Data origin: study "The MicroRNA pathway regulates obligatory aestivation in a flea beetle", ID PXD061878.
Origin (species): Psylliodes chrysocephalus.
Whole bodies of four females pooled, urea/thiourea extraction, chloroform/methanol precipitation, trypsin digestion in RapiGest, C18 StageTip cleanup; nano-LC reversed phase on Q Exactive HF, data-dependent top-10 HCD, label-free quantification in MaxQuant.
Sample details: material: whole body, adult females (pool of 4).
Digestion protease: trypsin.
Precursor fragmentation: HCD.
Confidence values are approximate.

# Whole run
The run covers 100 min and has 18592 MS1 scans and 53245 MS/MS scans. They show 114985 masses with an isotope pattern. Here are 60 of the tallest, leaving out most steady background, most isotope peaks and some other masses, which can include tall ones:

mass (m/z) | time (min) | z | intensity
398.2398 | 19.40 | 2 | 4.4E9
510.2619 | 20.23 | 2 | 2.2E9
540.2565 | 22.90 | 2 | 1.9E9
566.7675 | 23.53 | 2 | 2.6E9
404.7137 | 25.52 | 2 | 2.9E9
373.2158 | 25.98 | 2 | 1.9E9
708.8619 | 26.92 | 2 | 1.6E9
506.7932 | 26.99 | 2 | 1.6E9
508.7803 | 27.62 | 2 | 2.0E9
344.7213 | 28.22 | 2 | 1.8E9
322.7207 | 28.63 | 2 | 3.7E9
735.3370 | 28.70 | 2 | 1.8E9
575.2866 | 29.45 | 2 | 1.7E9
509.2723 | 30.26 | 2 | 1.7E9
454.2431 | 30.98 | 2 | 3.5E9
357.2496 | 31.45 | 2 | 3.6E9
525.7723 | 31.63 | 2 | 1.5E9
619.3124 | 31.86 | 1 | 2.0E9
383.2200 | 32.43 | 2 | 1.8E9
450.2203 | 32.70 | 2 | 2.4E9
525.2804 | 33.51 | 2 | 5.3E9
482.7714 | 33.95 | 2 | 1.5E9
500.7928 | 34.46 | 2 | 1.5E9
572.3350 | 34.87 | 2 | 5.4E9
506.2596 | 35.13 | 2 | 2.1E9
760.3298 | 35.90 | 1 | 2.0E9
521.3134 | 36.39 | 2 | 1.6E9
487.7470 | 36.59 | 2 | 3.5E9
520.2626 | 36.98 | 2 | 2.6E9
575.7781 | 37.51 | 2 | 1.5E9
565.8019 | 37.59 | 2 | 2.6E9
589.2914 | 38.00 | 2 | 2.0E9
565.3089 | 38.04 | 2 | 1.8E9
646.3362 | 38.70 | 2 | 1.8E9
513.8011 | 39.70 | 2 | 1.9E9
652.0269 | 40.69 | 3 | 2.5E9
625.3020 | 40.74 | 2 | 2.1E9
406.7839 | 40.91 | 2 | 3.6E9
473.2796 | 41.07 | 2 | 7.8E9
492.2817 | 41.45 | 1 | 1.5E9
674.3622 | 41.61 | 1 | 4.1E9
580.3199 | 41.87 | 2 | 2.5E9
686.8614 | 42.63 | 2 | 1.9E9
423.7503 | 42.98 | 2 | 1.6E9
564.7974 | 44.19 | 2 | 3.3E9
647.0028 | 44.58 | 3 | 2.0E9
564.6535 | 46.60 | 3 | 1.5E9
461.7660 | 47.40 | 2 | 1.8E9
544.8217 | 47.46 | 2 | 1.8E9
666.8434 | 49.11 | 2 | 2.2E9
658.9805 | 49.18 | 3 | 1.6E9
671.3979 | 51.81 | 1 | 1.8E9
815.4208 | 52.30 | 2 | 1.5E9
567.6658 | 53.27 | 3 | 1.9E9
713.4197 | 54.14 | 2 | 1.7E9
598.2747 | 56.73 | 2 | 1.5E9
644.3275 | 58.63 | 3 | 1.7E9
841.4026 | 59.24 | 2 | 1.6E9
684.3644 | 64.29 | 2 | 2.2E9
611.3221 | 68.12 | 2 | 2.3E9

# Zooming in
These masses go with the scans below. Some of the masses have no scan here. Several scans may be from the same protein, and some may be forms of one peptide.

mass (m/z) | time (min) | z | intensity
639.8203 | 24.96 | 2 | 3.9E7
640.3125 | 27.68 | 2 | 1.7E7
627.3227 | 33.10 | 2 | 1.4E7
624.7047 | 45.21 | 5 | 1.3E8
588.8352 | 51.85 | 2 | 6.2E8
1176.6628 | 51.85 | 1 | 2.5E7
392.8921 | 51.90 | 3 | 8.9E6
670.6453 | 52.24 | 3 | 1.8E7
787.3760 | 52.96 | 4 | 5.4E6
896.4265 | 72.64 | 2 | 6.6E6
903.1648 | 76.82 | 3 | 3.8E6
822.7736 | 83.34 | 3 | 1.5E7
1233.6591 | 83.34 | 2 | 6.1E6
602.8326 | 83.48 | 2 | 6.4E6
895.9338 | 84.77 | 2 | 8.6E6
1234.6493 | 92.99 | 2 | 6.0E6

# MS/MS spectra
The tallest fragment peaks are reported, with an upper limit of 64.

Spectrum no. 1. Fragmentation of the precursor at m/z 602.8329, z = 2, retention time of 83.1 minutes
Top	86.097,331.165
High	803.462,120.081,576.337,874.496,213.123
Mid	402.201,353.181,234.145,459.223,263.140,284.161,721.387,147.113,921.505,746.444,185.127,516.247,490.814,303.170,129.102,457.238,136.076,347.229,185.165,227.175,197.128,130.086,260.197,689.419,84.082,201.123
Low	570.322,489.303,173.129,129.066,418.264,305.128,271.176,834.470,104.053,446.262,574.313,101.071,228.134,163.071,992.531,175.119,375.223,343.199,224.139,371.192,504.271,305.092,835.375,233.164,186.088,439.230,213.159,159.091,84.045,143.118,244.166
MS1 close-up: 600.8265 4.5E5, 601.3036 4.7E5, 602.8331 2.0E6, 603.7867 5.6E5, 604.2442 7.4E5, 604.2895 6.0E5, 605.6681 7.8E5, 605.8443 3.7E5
First choice: (+27.99)-AIASLFQADLK [85%]; or another sequence or form [15%]
Peak assignments: Imm-Q-NH3 (84.045), Imm-K-NH3 (84.082), Imm-L/I (86.097), Imm-Q (101.071), Imm-F (120.081), y1-H2O (129.102), y1-NH3 (130.086), y1 (147.113), a2 (185.127), b2 (213.123), y2 (260.197), b3 (284.161), a4 (343.199), b4-H2O (353.181), b4 (371.192), y3 (375.223), y4 (446.262), y5 (574.313), y6 (721.387), y7 (834.470), y8 (921.505), y9 (992.531)

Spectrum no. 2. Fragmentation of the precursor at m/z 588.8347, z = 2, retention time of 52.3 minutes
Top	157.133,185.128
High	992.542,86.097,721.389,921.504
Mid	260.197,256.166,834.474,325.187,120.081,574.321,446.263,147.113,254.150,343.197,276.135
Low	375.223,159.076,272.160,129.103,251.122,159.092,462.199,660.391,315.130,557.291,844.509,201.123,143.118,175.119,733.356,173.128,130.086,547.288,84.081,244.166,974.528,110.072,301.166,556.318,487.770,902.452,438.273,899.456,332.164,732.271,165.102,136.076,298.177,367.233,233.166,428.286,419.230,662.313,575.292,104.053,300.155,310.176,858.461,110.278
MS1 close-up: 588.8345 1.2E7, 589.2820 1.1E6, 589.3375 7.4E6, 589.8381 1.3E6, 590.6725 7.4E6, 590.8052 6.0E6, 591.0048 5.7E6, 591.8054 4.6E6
Against scan 1, the neutral mass is about 28.00 Da lighter. Recurring here: that scan's y2, y3, y4, y5, y6, y7, y8 and y9. Shifted by that mass: scan 1's b2 to 185.128, b3 to 256.166, b4 to 343.197.
First choice: AIASLFQADLK [99%]
Peak assignments: Imm-K-NH3 (84.081), Imm-L/I (86.097), Imm-F (120.081), y1-H2O (129.103), y1-NH3 (130.086), y1 (147.113), a2 (157.133), AS internal (159.076), SL-CO internal (173.128), b2 (185.128), SL internal (201.123), IAS-H2O internal (254.150), b3 (256.166), y2 (260.197), IAS internal (272.160), FQ internal (276.135), ADL internal (300.155), QAD internal (315.130), b4-H2O (325.187), b4 (343.197), y3 (375.223), ASLF internal (419.230), b5-H2O (438.273), y4 (446.263), FQAD internal (462.199), y9-H2O++ (487.770), y5-NH3 (557.291), y5 (574.321), y6 (721.389), y7 (834.474), b9-H2O (899.456), y8 (921.504), y9-H2O (974.528), y9 (992.542)

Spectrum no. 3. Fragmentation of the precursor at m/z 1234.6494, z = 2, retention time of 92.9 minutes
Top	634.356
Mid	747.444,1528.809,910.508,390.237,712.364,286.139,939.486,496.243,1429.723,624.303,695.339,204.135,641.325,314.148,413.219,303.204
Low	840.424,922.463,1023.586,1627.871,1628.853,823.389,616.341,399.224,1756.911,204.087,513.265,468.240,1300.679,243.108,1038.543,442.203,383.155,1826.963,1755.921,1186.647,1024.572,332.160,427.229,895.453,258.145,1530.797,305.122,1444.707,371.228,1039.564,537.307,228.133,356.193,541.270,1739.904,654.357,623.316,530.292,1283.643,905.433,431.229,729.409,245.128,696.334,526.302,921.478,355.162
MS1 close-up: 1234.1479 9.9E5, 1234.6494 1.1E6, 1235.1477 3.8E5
First choice: N(+0.98)GILNQAQVVENYLYIPFSVGK isolated at M+1 [90%]
Peak assignments: y2 (204.135), LN internal (228.133), NQ internal (243.108), PF internal (245.128), a3 (258.145), b3 (286.139), y3 (303.204), NQA internal (314.148), PFS internal (332.160), LNQ internal (356.193), a4 (371.228), y4 (390.237), b4 (399.224), LNQA internal (427.229), PFSV internal (431.229), NQAQ internal (442.203), b5-NH3 (496.243), b5 (513.265), y5 (537.307), y6-H2O (616.341), b6-H2O (623.316), b6-NH3 (624.303), y6 (634.356), b6 (641.325), b7-NH3 (695.339), b7 (712.364), y7 (747.444), b8-NH3 (823.389), b8 (840.424), y8 (910.508), b9-H2O (921.478), b9-NH3 (922.463), b9 (939.486), y9 (1023.586), b10 (1038.543), y10 (1186.647), y11-NH3 (1283.643), y11 (1300.679), y12 (1429.723), b13 (1444.707), y13 (1528.809), y14 (1627.871), y15 (1755.921), y15 M+1 (1756.911), y16 (1826.963)

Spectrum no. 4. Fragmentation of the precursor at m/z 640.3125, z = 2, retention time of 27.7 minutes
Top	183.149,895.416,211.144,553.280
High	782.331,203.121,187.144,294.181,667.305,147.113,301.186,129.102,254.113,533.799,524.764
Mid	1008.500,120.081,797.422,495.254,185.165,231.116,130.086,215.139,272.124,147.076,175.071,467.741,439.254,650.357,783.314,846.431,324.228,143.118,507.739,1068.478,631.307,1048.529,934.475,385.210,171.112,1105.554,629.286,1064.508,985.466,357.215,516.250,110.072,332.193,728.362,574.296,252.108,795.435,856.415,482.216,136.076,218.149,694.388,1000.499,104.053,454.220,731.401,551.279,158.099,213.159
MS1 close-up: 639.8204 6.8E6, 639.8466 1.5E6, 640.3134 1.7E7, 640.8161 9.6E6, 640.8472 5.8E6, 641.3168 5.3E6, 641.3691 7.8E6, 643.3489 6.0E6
First choice: SSPILN(+0.98)GDYNAK [99%]
Peak assignments: y1-H2O (129.102), y1-NH3 (130.086), Imm-Y (136.076), a2 (147.076), y1 (147.113), b2 (175.071), y2 (218.149), b3-H2O (254.113), b3 (272.124), PIL internal (324.228), y3 (332.193), a4 (357.215), b4 (385.210), PILN(+0.98) internal (439.254), y4 (495.254), y10++ (553.280), precursor-H2O++ (631.307), y6 (667.305), y7 (782.331), y8 (895.416), y9 (1008.500), y10 (1105.554)

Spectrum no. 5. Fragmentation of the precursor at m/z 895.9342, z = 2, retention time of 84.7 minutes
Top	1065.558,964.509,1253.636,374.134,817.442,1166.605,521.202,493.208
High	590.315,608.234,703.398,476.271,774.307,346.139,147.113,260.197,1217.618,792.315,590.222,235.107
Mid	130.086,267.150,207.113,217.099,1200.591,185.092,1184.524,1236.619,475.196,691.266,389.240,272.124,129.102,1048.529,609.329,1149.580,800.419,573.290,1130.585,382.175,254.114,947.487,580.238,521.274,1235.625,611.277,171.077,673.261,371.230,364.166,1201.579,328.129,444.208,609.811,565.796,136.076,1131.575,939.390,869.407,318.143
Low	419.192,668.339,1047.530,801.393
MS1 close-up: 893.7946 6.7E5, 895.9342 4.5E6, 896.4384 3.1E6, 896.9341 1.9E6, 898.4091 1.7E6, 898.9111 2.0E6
First choice: QDFFSTTFNLNSEIK [99%]
Peak assignments: y1-H2O (129.102), y1-NH3 (130.086), y1 (147.113), FS-CO internal (207.113), FS-H2O internal (217.099), FS internal (235.107), y2 (260.197), FFS-H2O internal (364.166), y3-H2O (371.230), b3-NH3 (374.134), FFS internal (382.175), y3 (389.240), LNSE internal (444.208), y4 (476.271), b4-NH3 (521.202), y5-NH3 (573.290), y5 (590.315), b5-NH3 (608.234), y6 (703.398), y7-NH3 (800.419), y7 (817.442), y8-NH3 (947.487), y8 (964.509), y9-NH3 (1048.529), y9 (1065.558), y10-NH3 (1149.580), y10 (1166.605), b10-NH3 (1184.524), y11-H2O (1235.625), y11-NH3 (1236.619), y11 (1253.636)

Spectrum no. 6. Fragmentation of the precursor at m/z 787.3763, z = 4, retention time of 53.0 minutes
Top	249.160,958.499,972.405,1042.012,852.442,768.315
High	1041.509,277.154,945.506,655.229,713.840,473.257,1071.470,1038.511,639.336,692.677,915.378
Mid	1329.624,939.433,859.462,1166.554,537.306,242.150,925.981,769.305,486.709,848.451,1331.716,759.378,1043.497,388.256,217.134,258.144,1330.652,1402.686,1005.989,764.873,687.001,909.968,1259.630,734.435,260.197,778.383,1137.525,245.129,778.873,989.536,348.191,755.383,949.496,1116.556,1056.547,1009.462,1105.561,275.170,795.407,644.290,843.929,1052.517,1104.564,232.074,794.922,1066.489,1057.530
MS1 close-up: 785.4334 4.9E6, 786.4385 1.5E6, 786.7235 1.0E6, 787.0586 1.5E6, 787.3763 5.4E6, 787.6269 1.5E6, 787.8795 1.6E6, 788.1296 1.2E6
First choice: S(+27.99)GHETDIFGVC(+57.02)PTEVVQHHESGDLVIQK [25%]; or SGHET(+27.99)DIFGVC(+57.02)PTEVVQHHESGDLVIQK [10%]; or another sequence or form [65%]
The fragments leave the site open.
Peak assignments, taking the likeliest candidate: y2-NH3 (258.144), y2 (275.170), y3 (388.256), b9++ (486.709), y17+++ (639.336), b6 (655.229), y18+++ (692.677), b7 (768.315), y14++ (794.922), y16++ (909.968), b8 (915.378), y17-H2O++ (949.496), y17++ (958.499), b9 (972.405), y18++ (1038.511), b10 (1071.470), y20++ (1116.556)

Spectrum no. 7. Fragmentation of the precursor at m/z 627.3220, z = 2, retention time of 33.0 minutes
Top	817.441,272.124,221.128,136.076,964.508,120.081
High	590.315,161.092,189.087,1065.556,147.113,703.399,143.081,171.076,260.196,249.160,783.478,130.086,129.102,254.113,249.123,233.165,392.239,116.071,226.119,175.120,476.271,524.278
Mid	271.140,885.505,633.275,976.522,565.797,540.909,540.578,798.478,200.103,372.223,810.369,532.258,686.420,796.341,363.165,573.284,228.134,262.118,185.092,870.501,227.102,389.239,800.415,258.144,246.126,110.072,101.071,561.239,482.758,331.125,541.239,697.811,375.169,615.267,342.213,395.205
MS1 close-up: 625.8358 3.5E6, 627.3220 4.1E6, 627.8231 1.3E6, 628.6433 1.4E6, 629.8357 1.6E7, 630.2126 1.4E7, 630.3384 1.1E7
Relative to scan 5, the neutral mass is about 537.22 Da lighter. The peaks in common include that scan's y2, y3, y4, y5, y6, y7, y8 and y9.
First choice: STTFNLNSEIK [99%]
Peak assignments: Imm-F (120.081), y1-H2O (129.102), y1-NH3 (130.086), y1 (147.113), a2 (161.092), b2-H2O (171.076), b2 (189.087), TF-CO internal (221.128), NL internal (228.134), TF internal (249.123), y2 (260.196), FN internal (262.118), b3-H2O (272.124), NSE internal (331.125), TFN internal (363.165), y3 (389.239), y4 (476.271), y8++ (482.758), y9-H2O++ (524.278), y5-NH3 (573.284), y5 (590.315), y6 (703.399), y7-NH3 (800.415), y7 (817.441), y8 (964.508), y9 (1065.556)

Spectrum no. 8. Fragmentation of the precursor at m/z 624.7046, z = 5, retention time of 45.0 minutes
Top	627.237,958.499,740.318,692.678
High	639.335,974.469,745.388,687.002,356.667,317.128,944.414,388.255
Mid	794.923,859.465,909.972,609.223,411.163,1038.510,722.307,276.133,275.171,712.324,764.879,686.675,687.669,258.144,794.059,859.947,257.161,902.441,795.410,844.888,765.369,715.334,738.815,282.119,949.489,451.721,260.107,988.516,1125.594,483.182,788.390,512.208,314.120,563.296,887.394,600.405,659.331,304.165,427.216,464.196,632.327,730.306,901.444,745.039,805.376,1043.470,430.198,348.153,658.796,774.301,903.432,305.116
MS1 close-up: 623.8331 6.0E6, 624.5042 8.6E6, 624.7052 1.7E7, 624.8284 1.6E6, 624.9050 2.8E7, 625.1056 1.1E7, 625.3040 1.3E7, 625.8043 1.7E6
First choice: SGHETDIFGVC(+57.02)PTEVVQHHESGDLVIQK isolated at M+1 [99%]
Peak assignments: y2-H2O (257.161), y2-NH3 (258.144), VC(+57.02) internal (260.107), y2 (275.171), b3 (282.119), FGV internal (304.165), b6-H2O++ (305.116), b6++ (314.120), GVC(+57.02) internal (317.128), y3 (388.255), b4 (411.163), PTEV internal (427.216), FGVC(+57.02) internal (464.196), HETD internal (483.182), b5 (512.208), y10++ (563.296), y5 (600.405), b6-H2O (609.223), b6 (627.237), y17+++ (639.335), y18+++ (692.678), a7 (712.324), b7-H2O (722.307), b7 (740.318), y13++ (745.388), y14++ (794.923), b8 (887.394), y16-NH3++ (901.444), y16++ (909.972), b9 (944.414), y17-H2O++ (949.489), y17++ (958.499), y9 (988.516), y18++ (1038.510), b10 (1043.470), y10 (1125.594)

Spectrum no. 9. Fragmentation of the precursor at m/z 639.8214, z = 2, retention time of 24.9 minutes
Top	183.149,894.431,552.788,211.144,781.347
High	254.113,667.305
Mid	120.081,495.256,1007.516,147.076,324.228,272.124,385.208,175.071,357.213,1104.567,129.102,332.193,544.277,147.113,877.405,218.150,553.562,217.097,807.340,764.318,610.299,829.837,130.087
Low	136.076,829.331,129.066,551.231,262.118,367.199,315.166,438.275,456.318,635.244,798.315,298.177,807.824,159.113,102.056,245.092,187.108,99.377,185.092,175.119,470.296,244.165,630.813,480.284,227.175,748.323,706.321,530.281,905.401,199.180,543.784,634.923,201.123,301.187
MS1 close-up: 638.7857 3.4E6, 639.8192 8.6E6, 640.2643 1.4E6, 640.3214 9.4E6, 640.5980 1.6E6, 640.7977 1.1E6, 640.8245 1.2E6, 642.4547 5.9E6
Against scan 4, the neutral mass is about 0.98 Da lighter. Recurring here: that scan's b2, b3, b4, y1, y2, y3, y4 and y6. Shifted by that mass, divided by the ion's charge: that scan's y7 to 781.347, y8 to 894.431, y9 to 1007.516, y10 to 1104.567, y10++ to 552.788.
First choice: SSPILNGDYNAK [99%]
Peak assignments: y1-H2O (129.102), y1-NH3 (130.087), Imm-Y (136.076), a2 (147.076), y1 (147.113), b2 (175.071), PI-CO internal (183.149), SP internal (185.092), IL-CO internal (199.180), y2-NH3 (201.123), PI internal (211.144), y2 (218.150), IL internal (227.175), b3-H2O (254.113), b3 (272.124), SPI internal (298.177), y3-NH3 (315.166), PIL internal (324.228), y3 (332.193), a4 (357.213), b4-H2O (367.199), b4 (385.208), b5-H2O (480.284), y4 (495.256), y10-H2O++ (543.784), y10-NH3++ (544.277), y10++ (552.788), precursor-H2O++ (630.813), y6 (667.305), y7-NH3 (764.318), y7 (781.347), y8-NH3 (877.405), y8 (894.431), y9 (1007.516), y10 (1104.567)

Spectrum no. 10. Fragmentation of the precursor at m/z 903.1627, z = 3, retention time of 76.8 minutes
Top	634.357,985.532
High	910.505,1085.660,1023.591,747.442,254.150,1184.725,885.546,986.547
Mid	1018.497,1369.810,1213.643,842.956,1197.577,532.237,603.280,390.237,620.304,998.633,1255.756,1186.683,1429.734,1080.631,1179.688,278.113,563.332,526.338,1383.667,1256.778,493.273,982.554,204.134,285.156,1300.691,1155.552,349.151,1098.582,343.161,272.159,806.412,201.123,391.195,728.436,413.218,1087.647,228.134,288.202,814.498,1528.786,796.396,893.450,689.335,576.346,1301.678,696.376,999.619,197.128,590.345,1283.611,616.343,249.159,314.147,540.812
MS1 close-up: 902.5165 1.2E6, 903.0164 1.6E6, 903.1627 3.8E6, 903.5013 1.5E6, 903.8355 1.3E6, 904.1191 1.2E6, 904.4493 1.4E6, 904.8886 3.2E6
First choice: IKNGILNQAQVVENYLYIPFSVGK [90%]
Peak assignments: y2 (204.134), NGI internal (285.156), NQA internal (314.147), VEN internal (343.161), y4 (390.237), b5 (526.338), b10++ (540.812), b11++ (590.345), y6-H2O (616.343), y6 (634.357), y7 (747.442), b15++ (842.956), y8 (910.505), y9 (1023.591), b10 (1080.631), b11 (1179.688), y11 (1300.691), y12 (1429.734)
Likely also present: ASLYNAVSLADVQLLVK (2+, m/z 902.52): b3 (272.159), b6 (620.304), y8 (885.546), y9 (998.633), y10 (1085.660), y11 (1184.725), y12 (1255.756), y13 (1369.810)

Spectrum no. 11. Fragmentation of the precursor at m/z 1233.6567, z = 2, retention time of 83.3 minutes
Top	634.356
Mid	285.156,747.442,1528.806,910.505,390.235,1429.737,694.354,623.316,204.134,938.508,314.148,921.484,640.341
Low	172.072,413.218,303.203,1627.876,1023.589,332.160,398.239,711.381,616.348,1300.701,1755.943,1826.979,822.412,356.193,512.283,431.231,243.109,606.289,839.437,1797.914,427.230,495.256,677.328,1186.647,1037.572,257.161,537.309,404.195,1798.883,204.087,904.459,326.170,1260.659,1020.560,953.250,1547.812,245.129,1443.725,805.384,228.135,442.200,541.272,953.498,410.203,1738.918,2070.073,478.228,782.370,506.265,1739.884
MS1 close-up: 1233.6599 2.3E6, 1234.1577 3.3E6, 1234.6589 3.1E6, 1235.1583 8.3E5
Against scan 10, the neutral mass is about 241.17 Da lighter. Shared peaks include that scan's y2, y4, y6, y7, y8, y9, y11 and y12. Shifted by that mass: scan 10's b11 to 938.508 (b9 here).
First choice: NGILNQAQVVENYLYIPFSVGK [99%]
Peak assignments: b2 (172.072), y2 (204.134), LN internal (228.135), NQ internal (243.109), PF internal (245.129), a3 (257.161), b3 (285.156), y3 (303.203), NQA internal (314.148), PFS internal (332.160), LNQ internal (356.193), y4 (390.235), b4 (398.239), LNQA internal (427.230), PFSV internal (431.231), b5-NH3 (495.256), b5 (512.283), y5 (537.309), y6-H2O (616.348), b6-NH3 (623.316), y6 (634.356), b6 (640.341), b7-NH3 (694.354), b7 (711.381), y7 (747.442), b8-NH3 (822.412), b8 (839.437), y8 (910.505), b9-NH3 (921.484), b9 (938.508), y9 (1023.589), b10 (1037.572), y10 (1186.647), y11 (1300.701), y12 (1429.737), b13 (1443.725), y13 (1528.806), y14 (1627.876), y15-NH3 (1738.918), y15 (1755.943), y16 (1826.979)

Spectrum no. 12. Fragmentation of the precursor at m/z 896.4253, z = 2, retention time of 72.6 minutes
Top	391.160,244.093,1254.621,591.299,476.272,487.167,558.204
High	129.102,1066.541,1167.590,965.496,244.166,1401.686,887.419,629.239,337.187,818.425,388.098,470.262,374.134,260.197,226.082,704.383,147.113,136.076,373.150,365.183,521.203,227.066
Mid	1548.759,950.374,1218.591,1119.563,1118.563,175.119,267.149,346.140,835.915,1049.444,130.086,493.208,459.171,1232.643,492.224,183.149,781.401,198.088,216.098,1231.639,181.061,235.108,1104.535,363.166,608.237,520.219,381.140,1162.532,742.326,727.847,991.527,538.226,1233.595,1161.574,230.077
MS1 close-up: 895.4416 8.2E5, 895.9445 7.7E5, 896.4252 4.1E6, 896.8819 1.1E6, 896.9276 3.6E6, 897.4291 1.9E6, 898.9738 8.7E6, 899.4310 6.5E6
Compared with scan 5, the neutral mass is about 0.98 Da heavier. Shared peaks include scan 5's y1, y2 and y4. Moved by the same mass: that scan's y5 to 591.299, y6 to 704.383, y7 to 818.425, y8 to 965.496, y9 to 1066.541.
First choice: QDFFSTTFNLN(+0.98)SEIK [99%]
Peak assignments: y1-H2O (129.102), y1-NH3 (130.086), y1 (147.113), a2 (216.098), b2-H2O (226.082), b2-NH3 (227.066), FS internal (235.108), b2 (244.093), y2 (260.197), a3 (363.166), b3-H2O (373.150), b3-NH3 (374.134), b3 (391.160), y4 (476.272), b4-H2O (520.219), b4-NH3 (521.203), b4 (538.226), y5 (591.299), b5-NH3 (608.237), y6 (704.383), y7 (818.425), precursor-H2O++ (887.419), y8 (965.496), y9 (1066.541), y10 (1167.590), y11 (1254.621), y12 (1401.686), y13 (1548.759)

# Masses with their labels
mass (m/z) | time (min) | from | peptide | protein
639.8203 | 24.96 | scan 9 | SSPILNGDYNAK | Apolipophorin (A0A9P0CET2)
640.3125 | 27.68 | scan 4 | SSPILN(+0.98)GDYNAK | Apolipophorin (A0A9P0CET2)
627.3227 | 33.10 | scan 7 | STTFNLNSEIK | Apolipophorin (A0A9P0CET2)
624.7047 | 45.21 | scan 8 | SGHETDIFGVC(+57.02)PTEVVQHHESGDLVIQK isolated at M+1 | Apolipophorin (A0A9P0CET2)
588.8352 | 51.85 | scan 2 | AIASLFQADLK | Apolipophorin (A0A9P0CET2)
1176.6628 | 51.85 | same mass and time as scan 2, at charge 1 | AIASLFQADLK | Apolipophorin (A0A9P0CET2)
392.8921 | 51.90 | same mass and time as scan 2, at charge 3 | AIASLFQADLK | Apolipophorin (A0A9P0CET2)
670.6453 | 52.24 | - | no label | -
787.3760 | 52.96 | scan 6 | S(+27.99)GHETDIFGVC(+57.02)PTEVVQHHESGDLVIQK (only a guess) | Apolipophorin (A0A9P0CET2), if the peptide is right
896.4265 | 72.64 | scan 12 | QDFFSTTFNLN(+0.98)SEIK | Apolipophorin (A0A9P0CET2)
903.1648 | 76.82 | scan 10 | IKNGILNQAQVVENYLYIPFSVGK | Apolipophorin (A0A9P0CET2)
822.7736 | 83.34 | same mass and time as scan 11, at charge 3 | NGILNQAQVVENYLYIPFSVGK | Apolipophorin (A0A9P0CET2)
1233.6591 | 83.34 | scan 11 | NGILNQAQVVENYLYIPFSVGK | Apolipophorin (A0A9P0CET2)
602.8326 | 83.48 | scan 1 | (+27.99)-AIASLFQADLK | Apolipophorin (A0A9P0CET2)
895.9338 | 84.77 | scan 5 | QDFFSTTFNLNSEIK | Apolipophorin (A0A9P0CET2)
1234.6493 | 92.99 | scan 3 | N(+0.98)GILNQAQVVENYLYIPFSVGK isolated at M+1 | Apolipophorin (A0A9P0CET2)

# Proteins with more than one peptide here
- Scans 1, 2, 3, 4, 5, 7, 8, 9, 10, 11 and 12: 7 peptides of Apolipophorin (PSYICH_LOCUS3168, A0A9P0CET2). These scans cover residues 141-179, 194-220 and 223-246 of its 3356 residues. Scan 6 may belong here too.